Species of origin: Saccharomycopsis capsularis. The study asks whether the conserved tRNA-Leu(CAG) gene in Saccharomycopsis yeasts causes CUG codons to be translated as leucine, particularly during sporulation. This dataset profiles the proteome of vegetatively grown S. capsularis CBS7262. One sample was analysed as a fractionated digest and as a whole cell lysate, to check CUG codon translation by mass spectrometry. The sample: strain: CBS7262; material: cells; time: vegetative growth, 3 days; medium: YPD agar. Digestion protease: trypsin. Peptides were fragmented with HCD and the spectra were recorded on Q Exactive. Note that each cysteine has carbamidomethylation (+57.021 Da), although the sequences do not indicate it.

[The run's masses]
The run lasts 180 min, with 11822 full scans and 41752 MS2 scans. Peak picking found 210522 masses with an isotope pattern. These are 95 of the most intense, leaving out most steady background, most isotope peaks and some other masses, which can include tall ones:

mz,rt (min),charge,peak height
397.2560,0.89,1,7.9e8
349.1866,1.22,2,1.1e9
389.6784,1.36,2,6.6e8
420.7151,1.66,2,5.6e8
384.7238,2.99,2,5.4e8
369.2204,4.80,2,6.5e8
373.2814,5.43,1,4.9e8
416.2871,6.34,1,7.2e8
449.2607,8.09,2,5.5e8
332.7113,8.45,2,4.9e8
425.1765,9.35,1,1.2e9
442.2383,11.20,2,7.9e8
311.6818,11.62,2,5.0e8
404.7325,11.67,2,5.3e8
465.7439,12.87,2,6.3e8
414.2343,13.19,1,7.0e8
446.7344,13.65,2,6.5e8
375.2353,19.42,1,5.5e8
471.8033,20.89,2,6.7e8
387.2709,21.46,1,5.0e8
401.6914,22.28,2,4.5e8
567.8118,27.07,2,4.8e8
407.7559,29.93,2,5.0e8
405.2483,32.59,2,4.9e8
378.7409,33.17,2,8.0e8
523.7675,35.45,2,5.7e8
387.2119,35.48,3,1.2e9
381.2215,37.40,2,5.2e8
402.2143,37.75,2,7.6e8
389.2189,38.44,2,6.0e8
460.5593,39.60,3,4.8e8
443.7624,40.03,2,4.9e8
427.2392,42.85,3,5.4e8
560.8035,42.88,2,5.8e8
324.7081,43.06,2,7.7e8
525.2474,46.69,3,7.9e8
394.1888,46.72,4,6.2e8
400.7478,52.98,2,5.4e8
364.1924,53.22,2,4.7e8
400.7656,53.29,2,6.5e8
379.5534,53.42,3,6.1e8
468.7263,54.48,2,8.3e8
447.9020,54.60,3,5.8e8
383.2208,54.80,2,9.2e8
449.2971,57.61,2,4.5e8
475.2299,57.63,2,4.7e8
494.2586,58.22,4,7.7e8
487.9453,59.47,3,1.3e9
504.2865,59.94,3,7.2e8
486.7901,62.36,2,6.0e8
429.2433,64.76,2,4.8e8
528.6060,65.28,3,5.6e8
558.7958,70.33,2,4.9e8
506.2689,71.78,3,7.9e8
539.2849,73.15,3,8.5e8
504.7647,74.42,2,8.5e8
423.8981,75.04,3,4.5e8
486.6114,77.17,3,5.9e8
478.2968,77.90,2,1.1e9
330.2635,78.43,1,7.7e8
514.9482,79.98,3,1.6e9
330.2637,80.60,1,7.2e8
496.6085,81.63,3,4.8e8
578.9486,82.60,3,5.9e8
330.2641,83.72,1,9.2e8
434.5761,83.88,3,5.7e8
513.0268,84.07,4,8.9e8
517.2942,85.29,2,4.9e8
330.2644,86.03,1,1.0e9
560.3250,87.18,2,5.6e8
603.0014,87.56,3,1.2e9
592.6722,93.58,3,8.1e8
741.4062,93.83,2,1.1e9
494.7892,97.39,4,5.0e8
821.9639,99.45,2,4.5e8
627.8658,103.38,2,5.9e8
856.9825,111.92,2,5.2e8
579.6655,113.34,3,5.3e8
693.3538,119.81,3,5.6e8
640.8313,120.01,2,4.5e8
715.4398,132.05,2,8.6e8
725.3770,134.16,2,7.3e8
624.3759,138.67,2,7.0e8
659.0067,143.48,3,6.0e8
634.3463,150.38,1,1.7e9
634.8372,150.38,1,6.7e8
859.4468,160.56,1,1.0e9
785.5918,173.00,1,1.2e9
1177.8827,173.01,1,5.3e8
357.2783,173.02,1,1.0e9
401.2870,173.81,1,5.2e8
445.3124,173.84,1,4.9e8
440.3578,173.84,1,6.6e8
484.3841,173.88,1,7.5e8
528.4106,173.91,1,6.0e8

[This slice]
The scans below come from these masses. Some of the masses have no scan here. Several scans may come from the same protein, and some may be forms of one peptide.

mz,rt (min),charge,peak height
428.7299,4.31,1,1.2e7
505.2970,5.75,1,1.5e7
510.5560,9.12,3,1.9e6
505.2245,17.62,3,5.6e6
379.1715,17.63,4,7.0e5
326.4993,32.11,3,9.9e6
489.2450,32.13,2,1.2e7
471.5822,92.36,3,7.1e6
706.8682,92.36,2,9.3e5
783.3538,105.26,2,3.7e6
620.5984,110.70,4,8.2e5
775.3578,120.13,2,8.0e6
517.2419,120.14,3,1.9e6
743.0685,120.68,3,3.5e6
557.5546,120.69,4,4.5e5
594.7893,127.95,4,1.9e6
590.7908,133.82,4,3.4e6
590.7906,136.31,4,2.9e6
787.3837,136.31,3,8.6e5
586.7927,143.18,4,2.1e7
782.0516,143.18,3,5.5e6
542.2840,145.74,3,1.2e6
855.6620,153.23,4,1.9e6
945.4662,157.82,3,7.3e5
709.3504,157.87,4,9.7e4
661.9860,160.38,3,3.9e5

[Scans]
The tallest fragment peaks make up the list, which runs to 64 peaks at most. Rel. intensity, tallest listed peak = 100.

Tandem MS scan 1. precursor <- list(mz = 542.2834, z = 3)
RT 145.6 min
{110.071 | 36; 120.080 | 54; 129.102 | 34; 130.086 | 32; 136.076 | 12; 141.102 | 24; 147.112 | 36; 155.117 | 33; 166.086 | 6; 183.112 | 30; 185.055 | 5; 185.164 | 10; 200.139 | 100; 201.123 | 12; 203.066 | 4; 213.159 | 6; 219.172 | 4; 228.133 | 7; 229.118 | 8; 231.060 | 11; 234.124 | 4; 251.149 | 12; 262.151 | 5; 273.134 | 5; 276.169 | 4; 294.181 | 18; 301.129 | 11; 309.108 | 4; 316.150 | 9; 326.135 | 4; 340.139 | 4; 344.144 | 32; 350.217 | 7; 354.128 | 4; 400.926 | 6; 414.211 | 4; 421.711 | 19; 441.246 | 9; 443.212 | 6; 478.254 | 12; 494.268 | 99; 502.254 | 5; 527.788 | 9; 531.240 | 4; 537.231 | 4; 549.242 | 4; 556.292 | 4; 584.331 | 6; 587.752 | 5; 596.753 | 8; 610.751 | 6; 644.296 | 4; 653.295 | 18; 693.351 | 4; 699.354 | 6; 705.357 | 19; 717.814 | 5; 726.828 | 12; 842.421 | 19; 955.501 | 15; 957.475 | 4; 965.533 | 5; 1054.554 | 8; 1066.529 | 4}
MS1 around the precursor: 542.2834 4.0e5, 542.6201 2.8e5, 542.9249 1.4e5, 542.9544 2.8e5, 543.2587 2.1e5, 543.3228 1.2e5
Best hit: NIDDIVLHYTFFK, confident
Ions assigned: 147.112 -> y1 | 294.181 -> y2 | 441.246 -> y3 | 705.357 -> y5 | 842.421 -> y6 | 421.711 -> y6²⁺ | 955.501 -> y7 | 478.254 -> y7²⁺ | 1054.554 -> y8 | 527.788 -> y8²⁺ | 584.331 -> y9²⁺ | 699.354 -> y11²⁺ | 228.133 -> b2 | 129.102 -> y1-H2O | 130.086 -> y1-NH3 | 276.169 -> y2-H2O | 326.135 -> b3-NH3 | 1066.529 -> b9-NH3 | 200.139 -> a2 | 185.164 -> internal IV-CO | 201.123 -> internal ID-CO | 203.066 -> internal DD-CO | 213.159 -> internal IV | 229.118 -> internal ID | 231.060 -> internal DD | 251.149 -> internal LH | 273.134 -> internal HY-CO | 301.129 -> internal HY | 344.144 -> internal IDD | 350.217 -> internal VLH | 414.211 -> internal LHY | 443.212 -> internal DDIV | 549.242 -> internal HYTF | 110.071 -> imm(H) | 120.080 -> imm(F) | 136.076 -> imm(Y)

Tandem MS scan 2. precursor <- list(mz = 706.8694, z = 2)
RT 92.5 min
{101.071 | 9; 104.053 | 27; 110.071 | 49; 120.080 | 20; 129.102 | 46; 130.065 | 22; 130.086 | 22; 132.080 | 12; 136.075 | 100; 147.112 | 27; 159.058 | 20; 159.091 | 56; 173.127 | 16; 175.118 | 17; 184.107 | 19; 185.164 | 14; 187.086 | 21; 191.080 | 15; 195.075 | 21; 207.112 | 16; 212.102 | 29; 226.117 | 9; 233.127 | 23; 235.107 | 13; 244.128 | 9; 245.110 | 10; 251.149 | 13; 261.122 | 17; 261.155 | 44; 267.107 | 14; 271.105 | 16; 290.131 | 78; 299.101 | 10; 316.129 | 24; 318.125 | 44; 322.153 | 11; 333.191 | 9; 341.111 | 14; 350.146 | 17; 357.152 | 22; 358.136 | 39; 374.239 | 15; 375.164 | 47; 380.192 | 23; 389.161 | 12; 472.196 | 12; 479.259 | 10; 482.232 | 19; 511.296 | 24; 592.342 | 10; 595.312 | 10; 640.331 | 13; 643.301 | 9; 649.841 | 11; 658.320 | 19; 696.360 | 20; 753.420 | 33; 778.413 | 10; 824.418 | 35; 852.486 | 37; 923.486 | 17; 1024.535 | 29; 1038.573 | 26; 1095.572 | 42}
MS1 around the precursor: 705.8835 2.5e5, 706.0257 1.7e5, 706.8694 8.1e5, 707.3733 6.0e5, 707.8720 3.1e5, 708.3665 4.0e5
Best hit: NPYWVLEHINK, confident
Ions assigned: 147.112 -> y1 | 261.155 -> y2 | 374.239 -> y3 | 511.296 -> y4 | 640.331 -> y5 | 753.420 -> y6 | 852.486 -> y7 | 1038.573 -> y8 | 649.841 -> y10²⁺ | 212.102 -> b2 | 375.164 -> b3 | 129.102 -> y1-H2O | 130.086 -> y1-NH3 | 244.128 -> y2-NH3 | 195.075 -> b2-NH3 | 357.152 -> b3-H2O | 358.136 -> b3-NH3 | 184.107 -> a2 | 233.127 -> internal PY-CO | 251.149 -> internal HI | 261.122 -> internal PY | 267.107 -> internal EH | 322.153 -> internal YW-CO | 350.146 -> internal YW | 380.192 -> internal LEH | 479.259 -> internal VLEH | 110.071 -> imm(H) | 136.075 -> imm(Y) | 159.091 -> imm(W)

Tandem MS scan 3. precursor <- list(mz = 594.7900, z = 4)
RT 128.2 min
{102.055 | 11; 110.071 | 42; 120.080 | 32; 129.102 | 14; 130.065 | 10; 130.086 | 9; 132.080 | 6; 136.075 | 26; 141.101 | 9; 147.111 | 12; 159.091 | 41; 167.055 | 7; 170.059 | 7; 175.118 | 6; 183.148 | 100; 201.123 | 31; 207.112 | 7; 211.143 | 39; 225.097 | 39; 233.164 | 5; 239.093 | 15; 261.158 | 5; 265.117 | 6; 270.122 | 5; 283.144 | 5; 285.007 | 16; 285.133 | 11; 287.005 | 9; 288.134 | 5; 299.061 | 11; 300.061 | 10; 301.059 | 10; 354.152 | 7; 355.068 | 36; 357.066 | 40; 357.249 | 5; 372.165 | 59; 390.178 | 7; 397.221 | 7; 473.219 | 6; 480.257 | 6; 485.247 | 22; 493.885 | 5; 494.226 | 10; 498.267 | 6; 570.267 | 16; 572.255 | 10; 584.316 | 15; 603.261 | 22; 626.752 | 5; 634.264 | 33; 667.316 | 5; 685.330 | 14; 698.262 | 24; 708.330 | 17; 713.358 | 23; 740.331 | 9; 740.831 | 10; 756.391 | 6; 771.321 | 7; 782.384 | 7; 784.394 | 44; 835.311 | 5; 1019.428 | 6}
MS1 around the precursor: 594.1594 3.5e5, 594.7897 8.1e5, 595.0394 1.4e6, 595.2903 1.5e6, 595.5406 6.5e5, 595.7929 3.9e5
Best hit: SHFIVEALPIWTFHPM[Oxidation]CM[Oxidation]K, confident
Ions assigned: 147.111 -> y1 | 698.262 -> y5 | 740.331 -> y11²⁺ | 493.885 -> y11³⁺ | 225.097 -> b2 | 372.165 -> b3 | 485.247 -> b4 | 584.316 -> b5 | 713.358 -> b6 | 784.394 -> b7 | 129.102 -> y1-H2O | 130.086 -> y1-NH3 | 390.178 -> y3-CH4SO | 634.264 -> y5-CH4SO | 771.321 -> y6-CH4SO | 626.752 -> y9-NH3²⁺ | 708.330 -> y11-CH4SO²⁺ | 354.152 -> b3-H2O | 397.221 -> internal PIW | 498.267 -> internal PIWT | 572.255 -> internal WTFH | 102.055 -> imm(E) | 110.071 -> imm(H) | 120.080 -> imm(F) | 159.091 -> imm(W) | 740.831 -> y11²⁺ 13C

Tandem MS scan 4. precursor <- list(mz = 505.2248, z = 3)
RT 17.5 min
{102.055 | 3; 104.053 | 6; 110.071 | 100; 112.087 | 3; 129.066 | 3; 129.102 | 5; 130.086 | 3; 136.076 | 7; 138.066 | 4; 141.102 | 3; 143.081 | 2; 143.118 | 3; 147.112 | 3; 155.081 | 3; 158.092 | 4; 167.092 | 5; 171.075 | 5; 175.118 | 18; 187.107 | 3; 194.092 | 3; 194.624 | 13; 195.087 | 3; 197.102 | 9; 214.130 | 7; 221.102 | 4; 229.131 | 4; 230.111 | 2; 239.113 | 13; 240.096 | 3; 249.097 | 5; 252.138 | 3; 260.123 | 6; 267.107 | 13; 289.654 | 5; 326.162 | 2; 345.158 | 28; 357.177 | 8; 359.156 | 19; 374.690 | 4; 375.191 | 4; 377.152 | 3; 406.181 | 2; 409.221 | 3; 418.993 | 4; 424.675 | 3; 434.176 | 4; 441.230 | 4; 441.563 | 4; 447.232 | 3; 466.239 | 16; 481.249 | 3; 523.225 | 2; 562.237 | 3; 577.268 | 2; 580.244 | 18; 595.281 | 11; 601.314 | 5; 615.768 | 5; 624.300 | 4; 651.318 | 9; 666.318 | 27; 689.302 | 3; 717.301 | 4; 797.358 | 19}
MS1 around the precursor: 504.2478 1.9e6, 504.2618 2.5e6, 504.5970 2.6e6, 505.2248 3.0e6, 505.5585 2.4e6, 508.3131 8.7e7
Best hit: HEQGAGHMAEGYAR, confident
Ions assigned: 175.118 -> y1 | 409.221 -> y3 | 466.239 -> y4 | 595.281 -> y5 | 666.318 -> y6 | 797.358 -> y7 | 267.107 -> b2 | 523.225 -> b5 | 580.244 -> b6 | 717.301 -> b7 | 359.156 -> b7²⁺ | 424.675 -> b8²⁺ | 158.092 -> y1-NH3 | 229.131 -> y2-NH3 | 577.268 -> y5-H2O | 615.768 -> y12-NH3²⁺ | 249.097 -> b2-H2O | 377.152 -> b3-H2O | 434.176 -> b4-H2O | 562.237 -> b6-H2O | 239.113 -> a2 | 129.066 -> internal GA | 167.092 -> internal GH-CO | 195.087 -> internal GH | 102.055 -> imm(E) | 104.053 -> imm(M) | 110.071 -> imm(H) | 112.087 -> imm(R-NH3) | 136.076 -> imm(Y)

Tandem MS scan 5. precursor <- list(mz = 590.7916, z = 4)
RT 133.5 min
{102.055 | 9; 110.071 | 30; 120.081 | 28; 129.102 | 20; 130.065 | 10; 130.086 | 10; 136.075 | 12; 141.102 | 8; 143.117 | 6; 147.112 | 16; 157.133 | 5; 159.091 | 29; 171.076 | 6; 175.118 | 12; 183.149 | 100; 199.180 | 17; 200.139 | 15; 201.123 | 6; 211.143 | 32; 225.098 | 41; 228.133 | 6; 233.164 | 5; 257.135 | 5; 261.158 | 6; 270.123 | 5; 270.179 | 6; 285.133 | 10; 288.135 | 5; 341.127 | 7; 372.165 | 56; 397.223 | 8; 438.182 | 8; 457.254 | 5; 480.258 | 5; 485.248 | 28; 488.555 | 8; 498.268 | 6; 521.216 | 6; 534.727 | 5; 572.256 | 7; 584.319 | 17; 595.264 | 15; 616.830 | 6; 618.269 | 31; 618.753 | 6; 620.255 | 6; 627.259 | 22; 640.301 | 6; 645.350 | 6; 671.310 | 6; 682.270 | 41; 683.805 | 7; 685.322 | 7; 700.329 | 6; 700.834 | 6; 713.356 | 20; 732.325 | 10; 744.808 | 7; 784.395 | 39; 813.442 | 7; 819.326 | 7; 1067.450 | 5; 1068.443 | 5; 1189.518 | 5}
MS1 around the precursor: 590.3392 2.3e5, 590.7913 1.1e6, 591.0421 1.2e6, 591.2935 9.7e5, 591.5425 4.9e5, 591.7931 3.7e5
Against scan 3, the neutral mass is about 15.99 Da lighter. Recurring here: that scan's b2, b3, b4, b5, b6, b7 and y1. Shifted by that mass, divided by the ion's charge: scan 3's y5 to 682.270, y11²⁺ to 732.325, y11³⁺ to 488.555.
Best hit: SHFIVEALPIWTFHPM[Oxidation]CMK, probable or SHFIVEALPIWTFHPMCM[Oxidation]K, unlikely
Positional isomers that this scan does not fully resolve.
Ions assigned (first sequence): 147.112 -> y1 | 438.182 -> y3 | 682.270 -> y5 | 819.326 -> y6 | 1067.450 -> y8 | 627.259 -> y9²⁺ | 683.805 -> y10²⁺ | 732.325 -> y11²⁺ | 488.555 -> y11³⁺ | 225.098 -> b2 | 372.165 -> b3 | 485.248 -> b4 | 584.319 -> b5 | 713.356 -> b6 | 784.395 -> b7 | 129.102 -> y1-H2O | 130.086 -> y1-NH3 | 521.216 -> y4-CH4SO | 618.269 -> y5-CH4SO | 1189.518 -> y9-CH4SO | 595.264 -> y9-CH4SO²⁺ | 618.753 -> y9-NH3²⁺ | 700.329 -> y11-CH4SO²⁺ | 457.254 -> a4 | 183.149 -> internal LP-CO | 211.143 -> internal LP | 233.164 -> internal FI-CO | 261.158 -> internal FI | 270.123 -> internal WT-H2O | 285.133 -> internal HF | 288.135 -> internal WT | 397.223 -> internal PIW | 498.268 -> internal PIWT | 572.256 -> internal WTFH | 102.055 -> imm(E) | 110.071 -> imm(H) | 120.081 -> imm(F) | 159.091 -> imm(W) | 700.834 -> y11-CH4SO²⁺ 13C

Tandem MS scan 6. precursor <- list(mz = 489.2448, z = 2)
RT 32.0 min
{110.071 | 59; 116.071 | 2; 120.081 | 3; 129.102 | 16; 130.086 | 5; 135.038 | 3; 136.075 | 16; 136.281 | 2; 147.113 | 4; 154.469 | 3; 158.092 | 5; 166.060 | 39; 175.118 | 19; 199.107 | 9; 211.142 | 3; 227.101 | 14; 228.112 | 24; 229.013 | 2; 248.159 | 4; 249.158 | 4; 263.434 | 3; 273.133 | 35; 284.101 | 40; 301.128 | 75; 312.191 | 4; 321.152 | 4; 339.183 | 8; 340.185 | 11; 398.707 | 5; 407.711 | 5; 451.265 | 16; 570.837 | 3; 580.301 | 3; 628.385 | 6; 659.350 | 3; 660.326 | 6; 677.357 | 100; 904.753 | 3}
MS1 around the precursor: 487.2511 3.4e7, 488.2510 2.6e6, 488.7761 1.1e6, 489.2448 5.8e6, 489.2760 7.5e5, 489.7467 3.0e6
Best hit: YHPELYR, confident
Ions assigned: 175.118 -> y1 | 451.265 -> y3 | 580.301 -> y4 | 677.357 -> y5 | 339.183 -> y5²⁺ | 407.711 -> y6²⁺ | 301.128 -> b2 | 158.092 -> y1-NH3 | 321.152 -> y2-NH3 | 659.350 -> y5-H2O | 660.326 -> y5-NH3 | 398.707 -> y6-H2O²⁺ | 273.133 -> a2 | 199.107 -> internal PE-CO | 227.101 -> internal PE | 340.185 -> internal PEL | 110.071 -> imm(H) | 136.075 -> imm(Y)

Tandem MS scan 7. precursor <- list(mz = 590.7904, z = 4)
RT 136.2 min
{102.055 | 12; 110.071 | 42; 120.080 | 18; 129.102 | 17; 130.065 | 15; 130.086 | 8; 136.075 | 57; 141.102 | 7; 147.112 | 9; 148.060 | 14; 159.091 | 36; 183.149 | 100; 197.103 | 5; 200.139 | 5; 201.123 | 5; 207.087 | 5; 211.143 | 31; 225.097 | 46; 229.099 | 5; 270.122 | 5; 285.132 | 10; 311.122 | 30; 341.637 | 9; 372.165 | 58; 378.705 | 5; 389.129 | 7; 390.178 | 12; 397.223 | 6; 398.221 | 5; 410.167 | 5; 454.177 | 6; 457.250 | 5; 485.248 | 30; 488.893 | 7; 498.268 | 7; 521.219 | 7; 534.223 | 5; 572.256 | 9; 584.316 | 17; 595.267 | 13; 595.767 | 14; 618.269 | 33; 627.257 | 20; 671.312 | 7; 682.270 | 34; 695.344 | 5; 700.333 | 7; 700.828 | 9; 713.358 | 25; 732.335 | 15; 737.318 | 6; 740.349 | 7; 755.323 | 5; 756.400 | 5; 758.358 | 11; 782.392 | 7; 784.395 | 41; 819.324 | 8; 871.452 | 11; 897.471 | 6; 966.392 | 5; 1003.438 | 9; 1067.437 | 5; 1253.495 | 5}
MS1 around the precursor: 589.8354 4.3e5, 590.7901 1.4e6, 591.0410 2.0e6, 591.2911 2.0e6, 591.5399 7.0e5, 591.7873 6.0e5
The same precursor as scan 5, but 3 min later. A modification may sit on another residue here, which would move the fragments between the two sites. Shared peaks include scan 5's b6, b7, y1, y5, y6, y8, y9²⁺ and y11²⁺.
Best hit: SHFIVEALPIWTFHPMCM[Oxidation]K, probable or SHFIVEALPIWTFHPM[Oxidation]CMK, unlikely
Positional isomers that this scan does not fully resolve.
Ions assigned (first sequence): 147.112 -> y1 | 454.177 -> y3 | 682.270 -> y5 | 341.637 -> y5²⁺ | 819.324 -> y6 | 410.167 -> y6²⁺ | 966.392 -> y7 | 1067.437 -> y8 | 534.223 -> y8²⁺ | 627.257 -> y9²⁺ | 732.335 -> y11²⁺ | 225.097 -> b2 | 372.165 -> b3 | 485.248 -> b4 | 584.316 -> b5 | 713.358 -> b6 | 784.395 -> b7 | 897.471 -> b8 | 129.102 -> y1-H2O | 130.086 -> y1-NH3 | 390.178 -> y3-CH4SO | 521.219 -> y4-CH4SO | 618.269 -> y5-CH4SO | 1003.438 -> y8-CH4SO | 595.267 -> y9-CH4SO²⁺ | 700.333 -> y11-CH4SO²⁺ | 207.087 -> b2-H2O | 695.344 -> b6-H2O | 197.103 -> a2 | 457.250 -> a4 | 756.400 -> a7 | 183.149 -> internal LP-CO | 211.143 -> internal LP | 229.099 -> internal PM | 285.132 -> internal HF | 389.129 -> internal PMC | 397.223 -> internal PIW | 498.268 -> internal PIWT | 572.256 -> internal WTFH | 782.392 -> internal PIWTFH | 102.055 -> imm(E) | 110.071 -> imm(H) | 120.080 -> imm(F) | 159.091 -> imm(W) | 595.767 -> y9-CH4SO²⁺ 13C | 700.828 -> y11-CH4SO²⁺ 13C

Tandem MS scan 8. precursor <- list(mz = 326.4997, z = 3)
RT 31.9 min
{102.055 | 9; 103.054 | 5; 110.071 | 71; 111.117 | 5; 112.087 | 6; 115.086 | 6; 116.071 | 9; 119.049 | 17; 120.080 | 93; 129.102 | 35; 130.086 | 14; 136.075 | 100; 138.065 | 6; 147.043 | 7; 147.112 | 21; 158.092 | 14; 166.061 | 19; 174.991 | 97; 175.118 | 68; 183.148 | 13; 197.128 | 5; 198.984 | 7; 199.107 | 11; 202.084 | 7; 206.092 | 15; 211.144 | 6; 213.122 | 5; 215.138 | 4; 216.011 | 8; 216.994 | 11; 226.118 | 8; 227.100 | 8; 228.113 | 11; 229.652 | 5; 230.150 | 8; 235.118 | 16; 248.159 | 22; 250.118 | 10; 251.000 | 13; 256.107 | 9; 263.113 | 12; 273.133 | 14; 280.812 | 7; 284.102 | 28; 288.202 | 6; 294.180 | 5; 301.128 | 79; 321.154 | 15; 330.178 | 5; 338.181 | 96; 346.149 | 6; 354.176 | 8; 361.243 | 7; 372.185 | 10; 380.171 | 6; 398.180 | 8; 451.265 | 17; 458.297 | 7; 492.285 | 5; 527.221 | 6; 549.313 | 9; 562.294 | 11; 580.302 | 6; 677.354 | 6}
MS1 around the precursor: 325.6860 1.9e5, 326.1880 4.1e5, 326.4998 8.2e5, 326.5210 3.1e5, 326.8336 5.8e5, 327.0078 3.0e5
Same neutral mass as scan 6, in a different charge state and at about the same time. Shared peaks include that scan's b2, y1, y3, y4 and y5.
Best hit: YHPELYR, confident
Ions assigned: 175.118 -> y1 | 338.181 -> y2 | 451.265 -> y3 | 580.302 -> y4 | 677.354 -> y5 | 301.128 -> b2 | 398.180 -> b3 | 527.221 -> b4 | 158.092 -> y1-NH3 | 321.154 -> y2-NH3 | 562.294 -> y4-H2O | 330.178 -> y5-H2O²⁺ | 380.171 -> b3-H2O | 273.133 -> a2 | 199.107 -> internal PE-CO | 227.100 -> internal PE | 235.118 -> internal HP | 102.055 -> imm(E) | 110.071 -> imm(H) | 112.087 -> imm(R-NH3) | 136.075 -> imm(Y)

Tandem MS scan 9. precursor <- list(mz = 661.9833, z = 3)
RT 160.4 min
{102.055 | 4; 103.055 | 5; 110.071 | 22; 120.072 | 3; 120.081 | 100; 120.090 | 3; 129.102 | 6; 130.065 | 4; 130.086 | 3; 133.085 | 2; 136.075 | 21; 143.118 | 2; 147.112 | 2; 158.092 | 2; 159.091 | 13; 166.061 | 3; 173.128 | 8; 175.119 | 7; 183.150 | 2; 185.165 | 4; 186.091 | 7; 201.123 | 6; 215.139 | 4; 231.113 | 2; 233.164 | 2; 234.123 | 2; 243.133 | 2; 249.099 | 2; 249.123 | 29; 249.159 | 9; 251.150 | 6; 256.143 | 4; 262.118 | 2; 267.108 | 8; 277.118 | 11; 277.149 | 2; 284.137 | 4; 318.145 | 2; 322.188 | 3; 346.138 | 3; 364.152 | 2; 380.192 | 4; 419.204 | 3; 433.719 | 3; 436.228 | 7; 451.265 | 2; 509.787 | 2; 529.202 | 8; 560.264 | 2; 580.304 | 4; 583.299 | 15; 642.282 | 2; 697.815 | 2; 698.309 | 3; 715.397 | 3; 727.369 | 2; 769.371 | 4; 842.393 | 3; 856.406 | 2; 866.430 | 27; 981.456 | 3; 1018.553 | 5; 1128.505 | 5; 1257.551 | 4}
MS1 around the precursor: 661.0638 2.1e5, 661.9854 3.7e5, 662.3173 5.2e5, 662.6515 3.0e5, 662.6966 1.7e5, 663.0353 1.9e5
Best hit: FESIIHEFDPWFNFR, confident
Ions assigned: 175.119 -> y1 | 322.188 -> y2 | 436.228 -> y3 | 583.299 -> y4 | 769.371 -> y5 | 866.430 -> y6 | 433.719 -> y6²⁺ | 981.456 -> y7 | 1128.505 -> y8 | 1257.551 -> y9 | 697.815 -> y10²⁺ | 277.118 -> b2 | 364.152 -> b3 | 727.369 -> b6 | 856.406 -> b7 | 158.092 -> y1-NH3 | 419.204 -> y3-NH3 | 346.138 -> b3-H2O | 249.123 -> a2 | 173.128 -> internal SI-CO | 201.123 -> internal SI | 234.123 -> internal FN-CO | 249.099 -> internal HE-H2O | 251.150 -> internal IH | 256.143 -> internal PW-CO | 262.118 -> internal FN | 267.108 -> internal HE | 284.137 -> internal PW | 380.192 -> internal IHE | 451.265 -> internal SIIH | 529.202 -> internal HEFD | 102.055 -> imm(E) | 110.071 -> imm(H) | 120.081 -> imm(F) | 159.091 -> imm(W)

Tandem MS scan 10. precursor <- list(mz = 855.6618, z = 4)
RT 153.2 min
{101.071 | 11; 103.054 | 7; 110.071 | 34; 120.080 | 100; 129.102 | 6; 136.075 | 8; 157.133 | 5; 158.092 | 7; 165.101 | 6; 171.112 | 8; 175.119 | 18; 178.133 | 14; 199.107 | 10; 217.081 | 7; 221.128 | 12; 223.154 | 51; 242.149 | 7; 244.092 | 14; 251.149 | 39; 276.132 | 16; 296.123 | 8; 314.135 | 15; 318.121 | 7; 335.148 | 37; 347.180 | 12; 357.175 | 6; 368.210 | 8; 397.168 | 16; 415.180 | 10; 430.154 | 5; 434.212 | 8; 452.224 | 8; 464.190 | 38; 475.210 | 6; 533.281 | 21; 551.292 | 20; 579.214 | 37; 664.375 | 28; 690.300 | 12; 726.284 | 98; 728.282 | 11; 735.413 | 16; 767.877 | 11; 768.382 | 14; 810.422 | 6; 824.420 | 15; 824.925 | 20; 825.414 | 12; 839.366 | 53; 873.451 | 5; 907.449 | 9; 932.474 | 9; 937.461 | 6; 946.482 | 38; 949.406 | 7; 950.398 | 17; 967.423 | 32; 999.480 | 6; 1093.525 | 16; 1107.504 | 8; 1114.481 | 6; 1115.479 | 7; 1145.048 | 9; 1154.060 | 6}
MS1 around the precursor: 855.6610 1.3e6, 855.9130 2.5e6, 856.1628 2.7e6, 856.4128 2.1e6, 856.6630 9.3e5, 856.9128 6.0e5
Best hit: HINSVLAGDADIGN[Deamidated]RLPFPTDTFQIFDECR, probable
Ions assigned: 175.119 -> y1 | 335.148 -> y2 | 464.190 -> y3 | 579.214 -> y4 | 726.284 -> y5 | 839.366 -> y6 | 967.423 -> y7 | 1114.481 -> y8 | 1107.504 -> y18²⁺ | 251.149 -> b2 | 452.224 -> b4 | 551.292 -> b5 | 664.375 -> b6 | 735.413 -> b7 | 368.210 -> b7²⁺ | 907.449 -> b9 | 1093.525 -> b11 | 767.877 -> b15²⁺ | 824.420 -> b16²⁺ | 946.482 -> b18²⁺ | 158.092 -> y1-NH3 | 318.121 -> y2-NH3 | 949.406 -> y7-H2O | 950.398 -> y7-NH3 | 475.210 -> y7-H2O²⁺ | 347.180 -> b3-H2O | 434.212 -> b4-H2O | 533.281 -> b5-H2O | 1145.048 -> b22-NH3²⁺ | 223.154 -> a2 | 171.112 -> internal IG | 199.107 -> internal PT | 217.081 -> internal TD | 242.149 -> internal QI | 244.092 -> internal AGD | 276.132 -> internal FQ | 296.123 -> internal PTD-H2O | 314.135 -> internal PTD | 357.175 -> internal LAGD | 415.180 -> internal DADI | 101.071 -> imm(Q) | 110.071 -> imm(H) | 120.080 -> imm(F) | 768.382 -> b15²⁺ 13C | 824.925 -> b16²⁺ 13C | 1115.479 -> y8 13C

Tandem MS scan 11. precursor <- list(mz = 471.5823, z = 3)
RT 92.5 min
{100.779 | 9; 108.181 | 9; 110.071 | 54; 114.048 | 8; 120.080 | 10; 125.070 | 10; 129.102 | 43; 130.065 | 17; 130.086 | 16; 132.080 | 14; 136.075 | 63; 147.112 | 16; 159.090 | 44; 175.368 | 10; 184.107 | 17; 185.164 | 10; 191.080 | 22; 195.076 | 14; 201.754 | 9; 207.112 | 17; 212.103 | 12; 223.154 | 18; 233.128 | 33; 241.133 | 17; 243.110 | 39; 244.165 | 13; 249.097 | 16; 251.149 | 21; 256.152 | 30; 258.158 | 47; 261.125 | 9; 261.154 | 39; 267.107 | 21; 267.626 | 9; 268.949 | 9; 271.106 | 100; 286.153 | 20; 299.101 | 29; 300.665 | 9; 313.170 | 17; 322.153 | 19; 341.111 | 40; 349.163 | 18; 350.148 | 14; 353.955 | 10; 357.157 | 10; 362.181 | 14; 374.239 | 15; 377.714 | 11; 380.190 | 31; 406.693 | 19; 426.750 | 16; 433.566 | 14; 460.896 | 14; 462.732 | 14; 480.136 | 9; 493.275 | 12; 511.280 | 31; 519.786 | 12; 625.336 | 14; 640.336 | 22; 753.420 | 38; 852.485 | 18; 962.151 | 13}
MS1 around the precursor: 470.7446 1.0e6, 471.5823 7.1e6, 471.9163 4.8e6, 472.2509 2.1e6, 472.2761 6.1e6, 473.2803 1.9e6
Same neutral mass as scan 2, at another charge and at about the same time. Shared peaks include scan 2's b2, y1, y2, y3, y5, y6 and y7.
Best hit: NPYWVLEHINK, confident
Ions assigned: 147.112 -> y1 | 261.154 -> y2 | 374.239 -> y3 | 256.152 -> y4²⁺ | 640.336 -> y5 | 753.420 -> y6 | 852.485 -> y7 | 426.750 -> y7²⁺ | 519.786 -> y8²⁺ | 433.566 -> y10³⁺ | 212.103 -> b2 | 129.102 -> y1-H2O | 130.086 -> y1-NH3 | 511.280 -> y8-NH3²⁺ | 195.076 -> b2-NH3 | 357.157 -> b3-H2O | 184.107 -> a2 | 362.181 -> internal LEH-H2O | 380.190 -> internal LEH | 493.275 -> internal LEHI | 110.071 -> imm(H) | 136.075 -> imm(Y) | 159.090 -> imm(W)

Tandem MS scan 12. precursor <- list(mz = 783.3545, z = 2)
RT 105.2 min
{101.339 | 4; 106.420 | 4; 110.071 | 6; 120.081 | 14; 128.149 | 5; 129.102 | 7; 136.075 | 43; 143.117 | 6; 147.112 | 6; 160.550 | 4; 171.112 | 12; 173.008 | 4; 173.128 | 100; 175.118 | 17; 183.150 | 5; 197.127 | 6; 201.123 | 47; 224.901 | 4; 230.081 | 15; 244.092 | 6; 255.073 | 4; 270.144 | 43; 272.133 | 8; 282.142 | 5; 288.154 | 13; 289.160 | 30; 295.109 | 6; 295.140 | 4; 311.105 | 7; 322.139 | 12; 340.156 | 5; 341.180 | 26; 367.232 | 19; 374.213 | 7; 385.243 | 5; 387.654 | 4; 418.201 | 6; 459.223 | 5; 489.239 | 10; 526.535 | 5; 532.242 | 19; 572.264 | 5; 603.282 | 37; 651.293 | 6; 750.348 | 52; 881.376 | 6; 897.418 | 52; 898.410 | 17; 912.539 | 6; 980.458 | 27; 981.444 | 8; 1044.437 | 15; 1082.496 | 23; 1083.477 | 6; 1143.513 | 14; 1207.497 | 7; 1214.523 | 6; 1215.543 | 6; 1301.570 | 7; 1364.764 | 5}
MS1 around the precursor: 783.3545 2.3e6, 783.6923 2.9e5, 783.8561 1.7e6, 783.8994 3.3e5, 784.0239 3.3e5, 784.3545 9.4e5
Best hit: SLSAYM[Oxidation]FFANENR, confident
Ions assigned: 175.118 -> y1 | 289.160 -> y2 | 418.201 -> y3 | 532.242 -> y4 | 603.282 -> y5 | 750.348 -> y6 | 897.418 -> y7 | 1044.437 -> y8 | 1207.497 -> y9 | 201.123 -> b2 | 288.154 -> b3 | 272.133 -> y2-NH3 | 980.458 -> y8-CH4SO | 1143.513 -> y9-CH4SO | 270.144 -> b3-H2O | 341.180 -> b4-H2O | 173.128 -> a2 | 244.092 -> internal NE | 295.109 -> internal M[Oxidation]F | 295.140 -> internal FF | 311.105 -> internal YM[Oxidation] | 322.139 -> internal SAY | 120.081 -> imm(F) | 136.075 -> imm(Y)

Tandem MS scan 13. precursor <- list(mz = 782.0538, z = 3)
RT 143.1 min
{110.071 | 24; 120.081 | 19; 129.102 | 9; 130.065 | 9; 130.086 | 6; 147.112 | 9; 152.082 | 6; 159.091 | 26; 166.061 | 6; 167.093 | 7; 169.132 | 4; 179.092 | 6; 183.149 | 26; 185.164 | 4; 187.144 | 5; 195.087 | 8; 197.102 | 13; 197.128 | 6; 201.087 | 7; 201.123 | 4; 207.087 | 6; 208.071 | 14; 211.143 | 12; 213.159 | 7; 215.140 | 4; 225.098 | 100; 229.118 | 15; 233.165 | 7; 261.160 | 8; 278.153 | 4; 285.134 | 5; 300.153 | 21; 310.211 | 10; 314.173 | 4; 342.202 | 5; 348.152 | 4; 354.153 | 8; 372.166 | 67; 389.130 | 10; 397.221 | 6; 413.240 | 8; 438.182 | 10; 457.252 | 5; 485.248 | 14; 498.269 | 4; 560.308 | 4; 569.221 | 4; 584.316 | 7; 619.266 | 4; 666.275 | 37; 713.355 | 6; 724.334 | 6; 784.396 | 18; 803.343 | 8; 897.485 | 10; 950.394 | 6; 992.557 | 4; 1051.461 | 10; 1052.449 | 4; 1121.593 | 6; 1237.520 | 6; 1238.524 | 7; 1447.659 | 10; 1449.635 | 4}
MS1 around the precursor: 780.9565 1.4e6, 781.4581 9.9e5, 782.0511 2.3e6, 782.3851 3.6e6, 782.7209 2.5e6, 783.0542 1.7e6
Against scan 7, this peptide measures about 15.99 Da lighter. The peaks in common include scan 7's b2, b3, b4, b5, b6, b7, b8 and y1. Shifted by that mass, divided by the ion's charge: scan 7's y3 to 438.182, y5 to 666.275, y7 to 950.394, y9²⁺ to 619.266, y11²⁺ to 724.334.
Best hit: SHFIVEALPIWTFHPMCMK, confident
Ions assigned: 147.112 -> y1 | 278.153 -> y2 | 438.182 -> y3 | 569.221 -> y4 | 666.275 -> y5 | 950.394 -> y7 | 1237.520 -> y9 | 619.266 -> y9²⁺ | 1447.659 -> y11 | 724.334 -> y11²⁺ | 225.098 -> b2 | 372.166 -> b3 | 485.248 -> b4 | 584.316 -> b5 | 713.355 -> b6 | 784.396 -> b7 | 897.485 -> b8 | 129.102 -> y1-H2O | 130.086 -> y1-NH3 | 207.087 -> b2-H2O | 354.153 -> b3-H2O | 197.102 -> a2 | 457.252 -> a4 | 183.149 -> internal LP-CO | 185.164 -> internal IV-CO | 201.087 -> internal EA | 201.123 -> internal VE-CO | 211.143 -> internal LP | 213.159 -> internal IV | 229.118 -> internal VE | 233.165 -> internal FI-CO | 261.160 -> internal FI | 285.134 -> internal HF | 300.153 -> internal VEA | 342.202 -> internal IVE | 389.130 -> internal PMC | 397.221 -> internal PIW | 413.240 -> internal IVEA | 498.269 -> internal PIWT | 110.071 -> imm(H) | 120.081 -> imm(F) | 159.091 -> imm(W) | 1238.524 -> y9 13C

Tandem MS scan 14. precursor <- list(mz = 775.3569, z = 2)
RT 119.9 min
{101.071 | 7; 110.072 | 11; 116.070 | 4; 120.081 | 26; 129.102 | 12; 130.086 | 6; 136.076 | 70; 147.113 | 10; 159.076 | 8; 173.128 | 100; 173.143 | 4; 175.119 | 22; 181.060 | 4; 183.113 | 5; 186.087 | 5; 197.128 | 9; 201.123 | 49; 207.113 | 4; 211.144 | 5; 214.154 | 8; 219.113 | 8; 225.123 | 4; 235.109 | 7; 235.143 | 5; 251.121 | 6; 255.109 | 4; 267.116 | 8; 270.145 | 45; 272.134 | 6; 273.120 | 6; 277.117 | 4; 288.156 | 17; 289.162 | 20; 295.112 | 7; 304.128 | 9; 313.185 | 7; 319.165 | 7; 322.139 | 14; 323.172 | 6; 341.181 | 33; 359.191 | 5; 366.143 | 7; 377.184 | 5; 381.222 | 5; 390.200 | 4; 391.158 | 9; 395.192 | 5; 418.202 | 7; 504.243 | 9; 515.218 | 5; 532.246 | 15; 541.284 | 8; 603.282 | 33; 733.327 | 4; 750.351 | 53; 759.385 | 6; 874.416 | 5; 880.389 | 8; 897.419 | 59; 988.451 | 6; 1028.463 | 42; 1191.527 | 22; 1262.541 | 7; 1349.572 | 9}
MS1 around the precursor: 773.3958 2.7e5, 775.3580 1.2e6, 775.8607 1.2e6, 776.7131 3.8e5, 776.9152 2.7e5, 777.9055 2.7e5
Against scan 12, the neutral mass is about 16.00 Da lighter. Shared peaks include that scan's b3, y1, y2, y3, y4, y5, y6 and y7. Moved by the same mass: scan 12's y8 to 1028.463, y9 to 1191.527.
Best hit: SLSAYMFFANENR, confident
Ions assigned: 175.119 -> y1 | 289.162 -> y2 | 418.202 -> y3 | 532.246 -> y4 | 603.282 -> y5 | 750.351 -> y6 | 897.419 -> y7 | 1028.463 -> y8 | 1191.527 -> y9 | 1262.541 -> y10 | 1349.572 -> y11 | 201.123 -> b2 | 288.156 -> b3 | 359.191 -> b4 | 272.134 -> y2-NH3 | 515.218 -> y4-NH3 | 733.327 -> y6-NH3 | 880.389 -> y7-NH3 | 183.113 -> b2-H2O | 270.145 -> b3-H2O | 341.181 -> b4-H2O | 504.243 -> b5-H2O | 173.128 -> a2 | 159.076 -> internal SA | 186.087 -> internal AN | 207.113 -> internal AY-CO | 219.113 -> internal FA | 235.109 -> internal AY | 267.116 -> internal YM-CO | 295.112 -> internal YM | 304.128 -> internal SAY-H2O | 322.139 -> internal SAY | 120.081 -> imm(F) | 136.076 -> imm(Y)

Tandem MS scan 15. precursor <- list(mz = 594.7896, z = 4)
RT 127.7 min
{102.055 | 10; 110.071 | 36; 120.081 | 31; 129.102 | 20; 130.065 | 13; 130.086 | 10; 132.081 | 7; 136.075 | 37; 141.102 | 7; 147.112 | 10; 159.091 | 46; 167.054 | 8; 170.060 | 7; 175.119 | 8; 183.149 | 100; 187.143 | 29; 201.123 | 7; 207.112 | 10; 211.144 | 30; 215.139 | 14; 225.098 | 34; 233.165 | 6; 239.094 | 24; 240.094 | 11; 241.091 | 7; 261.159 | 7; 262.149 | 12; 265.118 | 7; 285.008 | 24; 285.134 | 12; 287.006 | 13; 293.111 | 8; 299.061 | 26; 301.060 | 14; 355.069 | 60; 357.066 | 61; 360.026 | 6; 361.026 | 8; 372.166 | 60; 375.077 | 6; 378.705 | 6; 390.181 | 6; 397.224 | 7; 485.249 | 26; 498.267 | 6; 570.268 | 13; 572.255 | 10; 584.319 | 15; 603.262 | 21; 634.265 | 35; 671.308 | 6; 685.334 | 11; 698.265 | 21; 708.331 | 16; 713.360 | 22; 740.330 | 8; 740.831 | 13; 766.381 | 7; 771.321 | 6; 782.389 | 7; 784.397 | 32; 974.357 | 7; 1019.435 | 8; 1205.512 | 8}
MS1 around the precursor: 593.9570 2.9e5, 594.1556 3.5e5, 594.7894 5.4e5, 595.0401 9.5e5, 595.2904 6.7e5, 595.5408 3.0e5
The same precursor as scan 3. The peaks in common include scan 3's b3, b4, b5, b6, b7, y1, y5 and y11²⁺.
Best hit: SHFIVEALPIWTFHPM[Oxidation]CM[Oxidation]K, confident
Ions assigned: 147.112 -> y1 | 698.265 -> y5 | 740.330 -> y11²⁺ | 225.098 -> b2 | 372.166 -> b3 | 485.249 -> b4 | 584.319 -> b5 | 713.360 -> b6 | 784.397 -> b7 | 129.102 -> y1-H2O | 130.086 -> y1-NH3 | 390.181 -> y3-CH4SO | 634.265 -> y5-CH4SO | 771.321 -> y6-CH4SO | 1019.435 -> y8-CH4SO | 1205.512 -> y9-CH4SO | 708.331 -> y11-CH4SO²⁺ | 766.381 -> b7-H2O | 397.224 -> internal PIW | 498.267 -> internal PIWT | 102.055 -> imm(E) | 110.071 -> imm(H) | 120.081 -> imm(F) | 159.091 -> imm(W) | 740.831 -> y11²⁺ 13C

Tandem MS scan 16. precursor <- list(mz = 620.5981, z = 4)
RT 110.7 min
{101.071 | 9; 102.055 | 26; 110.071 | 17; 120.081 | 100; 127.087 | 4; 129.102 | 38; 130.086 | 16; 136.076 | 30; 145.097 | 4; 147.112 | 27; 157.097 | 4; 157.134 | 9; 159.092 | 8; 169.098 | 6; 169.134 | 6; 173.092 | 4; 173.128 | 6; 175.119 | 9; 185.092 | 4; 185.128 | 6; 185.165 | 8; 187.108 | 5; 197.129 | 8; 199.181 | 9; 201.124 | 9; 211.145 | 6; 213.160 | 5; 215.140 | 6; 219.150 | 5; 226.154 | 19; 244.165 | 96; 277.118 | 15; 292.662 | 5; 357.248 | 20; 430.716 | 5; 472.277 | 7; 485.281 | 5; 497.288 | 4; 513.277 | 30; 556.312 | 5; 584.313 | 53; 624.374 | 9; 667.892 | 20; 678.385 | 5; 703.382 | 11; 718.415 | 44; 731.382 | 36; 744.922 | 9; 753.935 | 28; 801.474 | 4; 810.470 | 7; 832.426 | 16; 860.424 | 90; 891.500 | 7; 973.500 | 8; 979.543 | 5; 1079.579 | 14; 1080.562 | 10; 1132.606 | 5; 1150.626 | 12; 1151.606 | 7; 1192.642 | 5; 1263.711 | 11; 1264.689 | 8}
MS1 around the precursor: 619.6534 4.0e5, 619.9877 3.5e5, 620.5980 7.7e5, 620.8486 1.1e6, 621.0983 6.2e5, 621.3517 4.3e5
Best hit: RINEAFEIATSGRPGPVLVDLPK, confident
Ions assigned: 147.112 -> y1 | 244.165 -> y2 | 357.248 -> y3 | 472.277 -> y4 | 624.374 -> y12²⁺ | 667.892 -> y13²⁺ | 718.415 -> y14²⁺ | 753.935 -> y15²⁺ | 810.470 -> y16²⁺ | 513.277 -> b4 | 584.313 -> b5 | 292.662 -> b5²⁺ | 731.382 -> b6 | 860.424 -> b7 | 430.716 -> b7²⁺ | 973.500 -> b8 | 129.102 -> y1-H2O | 130.086 -> y1-NH3 | 226.154 -> y2-H2O | 744.922 -> y15-H2O²⁺ | 801.474 -> y16-H2O²⁺ | 127.087 -> b2-NH3²⁺ | 485.281 -> a4 | 832.426 -> a7 | 145.097 -> internal AT-CO | 157.134 -> internal IA-CO | 169.134 -> internal PV-CO | 173.092 -> internal AT | 185.128 -> internal IA | 185.165 -> internal VL-CO | 197.129 -> internal PV | 211.145 -> internal LP | 213.160 -> internal VL | 277.118 -> internal FE | 102.055 -> imm(E) | 120.081 -> imm(F)

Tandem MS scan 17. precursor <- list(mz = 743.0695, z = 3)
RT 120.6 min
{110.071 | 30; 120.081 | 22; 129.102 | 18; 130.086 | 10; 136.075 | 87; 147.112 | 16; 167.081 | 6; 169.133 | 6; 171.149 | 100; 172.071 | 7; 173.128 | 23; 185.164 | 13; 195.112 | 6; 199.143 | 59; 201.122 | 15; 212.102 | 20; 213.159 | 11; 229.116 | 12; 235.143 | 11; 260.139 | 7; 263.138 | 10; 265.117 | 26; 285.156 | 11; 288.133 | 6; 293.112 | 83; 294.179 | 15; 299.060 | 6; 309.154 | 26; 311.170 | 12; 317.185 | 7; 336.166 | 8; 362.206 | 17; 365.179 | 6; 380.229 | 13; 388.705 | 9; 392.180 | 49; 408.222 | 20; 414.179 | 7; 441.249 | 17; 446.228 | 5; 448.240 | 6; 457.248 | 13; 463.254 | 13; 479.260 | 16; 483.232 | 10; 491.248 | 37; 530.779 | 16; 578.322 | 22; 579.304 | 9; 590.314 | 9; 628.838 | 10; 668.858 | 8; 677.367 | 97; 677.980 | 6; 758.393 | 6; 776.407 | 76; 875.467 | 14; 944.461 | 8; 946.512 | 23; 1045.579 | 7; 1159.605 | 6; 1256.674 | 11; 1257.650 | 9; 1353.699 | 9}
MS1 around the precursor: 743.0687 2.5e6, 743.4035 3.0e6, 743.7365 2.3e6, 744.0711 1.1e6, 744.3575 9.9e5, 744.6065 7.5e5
Best hit: VVYEVIGNPPNVAVPTHFFK, confident
Ions assigned: 147.112 -> y1 | 294.179 -> y2 | 441.249 -> y3 | 776.407 -> y6 | 388.705 -> y6²⁺ | 875.467 -> y7 | 946.512 -> y8 | 1045.579 -> y9 | 1159.605 -> y10 | 1256.674 -> y11 | 628.838 -> y11²⁺ | 677.367 -> y12²⁺ | 199.143 -> b2 | 362.206 -> b3 | 491.248 -> b4 | 590.314 -> b5 | 129.102 -> y1-H2O | 130.086 -> y1-NH3 | 758.393 -> y6-H2O | 668.858 -> y12-NH3²⁺ | 171.149 -> a2 | 463.254 -> a4 | 172.071 -> internal GN | 185.164 -> internal VI-CO | 195.112 -> internal PP | 201.122 -> internal EV-CO | 212.102 -> internal NP | 213.159 -> internal VI | 229.116 -> internal EV | 235.143 -> internal VY-CO | 263.138 -> internal VY | 265.117 -> internal YE-CO | 285.156 -> internal IGN | 293.112 -> internal YE | 309.154 -> internal NPP | 311.170 -> internal PNV | 336.166 -> internal PTH | 392.180 -> internal VYE | 408.222 -> internal PPNV | 479.260 -> internal PPNVA | 483.232 -> internal PTHF | 578.322 -> internal PPNVAV | 110.071 -> imm(H) | 120.081 -> imm(F) | 136.075 -> imm(Y)

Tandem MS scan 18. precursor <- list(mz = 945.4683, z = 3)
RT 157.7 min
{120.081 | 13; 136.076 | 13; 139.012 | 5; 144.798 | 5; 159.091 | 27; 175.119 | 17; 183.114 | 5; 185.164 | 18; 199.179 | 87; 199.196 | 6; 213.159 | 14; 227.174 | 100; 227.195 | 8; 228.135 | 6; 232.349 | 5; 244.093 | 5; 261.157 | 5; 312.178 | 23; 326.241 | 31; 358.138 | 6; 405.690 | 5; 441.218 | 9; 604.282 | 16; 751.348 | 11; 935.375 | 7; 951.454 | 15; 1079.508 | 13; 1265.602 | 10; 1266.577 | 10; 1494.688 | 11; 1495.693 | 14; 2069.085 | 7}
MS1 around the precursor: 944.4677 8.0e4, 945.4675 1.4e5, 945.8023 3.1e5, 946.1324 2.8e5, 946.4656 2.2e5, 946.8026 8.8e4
Best hit: VLLLNNEEQGMVTQWQSLFYEHR, confident
Ions assigned: 175.119 -> y1 | 312.178 -> y2 | 441.218 -> y3 | 604.282 -> y4 | 751.348 -> y5 | 951.454 -> y7 | 1079.508 -> y8 | 1265.602 -> y9 | 1494.688 -> y11 | 213.159 -> b2 | 326.241 -> b3 | 185.164 -> a2 | 199.179 -> internal LL-CO | 227.174 -> internal LL | 228.135 -> internal LN | 244.093 -> internal NE | 261.157 -> internal LF | 120.081 -> imm(F) | 136.076 -> imm(Y) | 159.091 -> imm(W) | 1495.693 -> y11 13C

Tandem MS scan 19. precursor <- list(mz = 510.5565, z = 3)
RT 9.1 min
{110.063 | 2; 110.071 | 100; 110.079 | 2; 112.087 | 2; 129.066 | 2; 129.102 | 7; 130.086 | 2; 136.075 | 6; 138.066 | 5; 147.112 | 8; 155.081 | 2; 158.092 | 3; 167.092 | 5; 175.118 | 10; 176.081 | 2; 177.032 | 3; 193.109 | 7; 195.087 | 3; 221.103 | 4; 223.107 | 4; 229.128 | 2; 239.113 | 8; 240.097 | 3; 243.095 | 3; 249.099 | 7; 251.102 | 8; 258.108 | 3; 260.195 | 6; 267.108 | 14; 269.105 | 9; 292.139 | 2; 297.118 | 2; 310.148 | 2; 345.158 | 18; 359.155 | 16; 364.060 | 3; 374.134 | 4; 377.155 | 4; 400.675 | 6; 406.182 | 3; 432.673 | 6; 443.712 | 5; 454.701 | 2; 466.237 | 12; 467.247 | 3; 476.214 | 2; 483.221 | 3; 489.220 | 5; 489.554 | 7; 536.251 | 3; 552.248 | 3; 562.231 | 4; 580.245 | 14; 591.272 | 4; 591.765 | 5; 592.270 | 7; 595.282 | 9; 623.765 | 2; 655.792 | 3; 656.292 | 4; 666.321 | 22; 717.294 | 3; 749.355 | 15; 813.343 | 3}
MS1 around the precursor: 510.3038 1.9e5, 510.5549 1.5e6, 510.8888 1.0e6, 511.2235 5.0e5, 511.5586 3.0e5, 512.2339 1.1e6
Relative to scan 4, the neutral mass is about 16.00 Da heavier. The peaks in common include that scan's b2, b6, b7²⁺, y1, y4, y5 and y6. Shifted by that mass, divided by the ion's charge: scan 4's b8²⁺ to 432.673, y7 to 813.343.
Best hit: HEQGAGHM[Oxidation]AEGYAR, confident
Ions assigned: 175.118 -> y1 | 466.237 -> y4 | 595.282 -> y5 | 666.321 -> y6 | 813.343 -> y7 | 267.108 -> b2 | 580.245 -> b6 | 359.155 -> b7²⁺ | 432.673 -> b8²⁺ | 158.092 -> y1-NH3 | 229.128 -> y2-NH3 | 749.355 -> y7-CH4SO | 623.765 -> y12-NH3²⁺ | 249.099 -> b2-H2O | 377.155 -> b3-H2O | 562.231 -> b6-H2O | 239.113 -> a2 | 552.248 -> a6 | 489.220 -> precursor-CH4SO³⁺ | 129.066 -> internal GA | 167.092 -> internal GH-CO | 195.087 -> internal GH | 240.097 -> internal EQ-H2O | 258.108 -> internal EQ | 110.071 -> imm(H) | 112.087 -> imm(R-NH3) | 136.075 -> imm(Y) | 489.554 -> precursor-CH4SO³⁺ 13C

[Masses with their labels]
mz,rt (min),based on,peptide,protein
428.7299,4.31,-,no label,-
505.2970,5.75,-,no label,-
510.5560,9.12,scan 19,HEQGAGHM[Oxidation]AEGYAR,Acetolactate synthase (A0AAV5QLR7)
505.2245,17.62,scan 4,HEQGAGHMAEGYAR,Acetolactate synthase (A0AAV5QLR7)
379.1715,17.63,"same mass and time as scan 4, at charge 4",HEQGAGHMAEGYAR,Acetolactate synthase (A0AAV5QLR7)
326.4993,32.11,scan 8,YHPELYR,Fimbrin (A0AAV5QNU2)
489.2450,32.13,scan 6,YHPELYR,Fimbrin (A0AAV5QNU2)
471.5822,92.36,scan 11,NPYWVLEHINK,Endonuclease (A0AAV5QLX7)
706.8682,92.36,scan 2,NPYWVLEHINK,Endonuclease (A0AAV5QLX7)
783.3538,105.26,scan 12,SLSAYM[Oxidation]FFANENR,High-mobility group nucleosome-binding protein (A0AAV5QFM2)
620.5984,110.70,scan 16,RINEAFEIATSGRPGPVLVDLPK,Acetolactate synthase (A0AAV5QLR7)
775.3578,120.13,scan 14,SLSAYMFFANENR,High-mobility group nucleosome-binding protein (A0AAV5QFM2)
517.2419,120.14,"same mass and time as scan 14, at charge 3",SLSAYMFFANENR,High-mobility group nucleosome-binding protein (A0AAV5QFM2)
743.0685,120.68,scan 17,VVYEVIGNPPNVAVPTHFFK,Endonuclease (A0AAV5QLX7)
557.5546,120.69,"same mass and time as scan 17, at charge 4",VVYEVIGNPPNVAVPTHFFK,Endonuclease (A0AAV5QLX7)
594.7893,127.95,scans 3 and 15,SHFIVEALPIWTFHPM[Oxidation]CM[Oxidation]K,Methylsterol monooxygenase (A0AAV5QMX2)
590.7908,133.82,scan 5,SHFIVEALPIWTFHPM[Oxidation]CMK (site uncertain),Methylsterol monooxygenase (A0AAV5QMX2)
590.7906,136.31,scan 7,SHFIVEALPIWTFHPMCM[Oxidation]K (site uncertain),Methylsterol monooxygenase (A0AAV5QMX2)
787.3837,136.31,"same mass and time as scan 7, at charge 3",SHFIVEALPIWTFHPMCM[Oxidation]K (site uncertain),Methylsterol monooxygenase (A0AAV5QMX2)
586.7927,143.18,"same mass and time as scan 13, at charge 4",SHFIVEALPIWTFHPMCMK,Methylsterol monooxygenase (A0AAV5QMX2)
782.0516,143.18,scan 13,SHFIVEALPIWTFHPMCMK,Methylsterol monooxygenase (A0AAV5QMX2)
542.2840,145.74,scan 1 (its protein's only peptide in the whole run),NIDDIVLHYTFFK,Cox11 protein (A0AAV5QE99) (rests on one peptide)
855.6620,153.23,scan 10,HINSVLAGDADIGN[Deamidated]RLPFPTDTFQIFDECR,Fimbrin (A0AAV5QNU2)
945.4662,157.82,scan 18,VLLLNNEEQGMVTQWQSLFYEHR,Acetolactate synthase (A0AAV5QLR7)
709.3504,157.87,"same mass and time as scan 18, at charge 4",VLLLNNEEQGMVTQWQSLFYEHR,Acetolactate synthase (A0AAV5QLR7)
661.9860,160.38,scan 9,FESIIHEFDPWFNFR,Dolichyl-diphosphooligosaccharide--protein glycosyltransferase subunit STT3 (A0AAV5QD96)

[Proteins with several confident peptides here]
- Scans 2, 11 and 17: 2 peptides of Endonuclease (DASC09_031080, A0AAV5QLX7, Saccharomycopsis crataegensis). These scans cover residues 96-106 and 221-240 of its 336 residues.
- Scans 4, 16, 18 and 19: 3 peptides of Acetolactate synthase (DASC09_028920, A0AAV5QLR7, Saccharomycopsis crataegensis). These scans cover residues 127-140, 218-240 and 563-585 of its 679 residues.
- Scans 6, 8 and 10: 2 peptides of Fimbrin (DASC09_036160, A0AAV5QNU2, Saccharomycopsis crataegensis). These scans cover residues 143-172 and 262-268 of its 637 residues.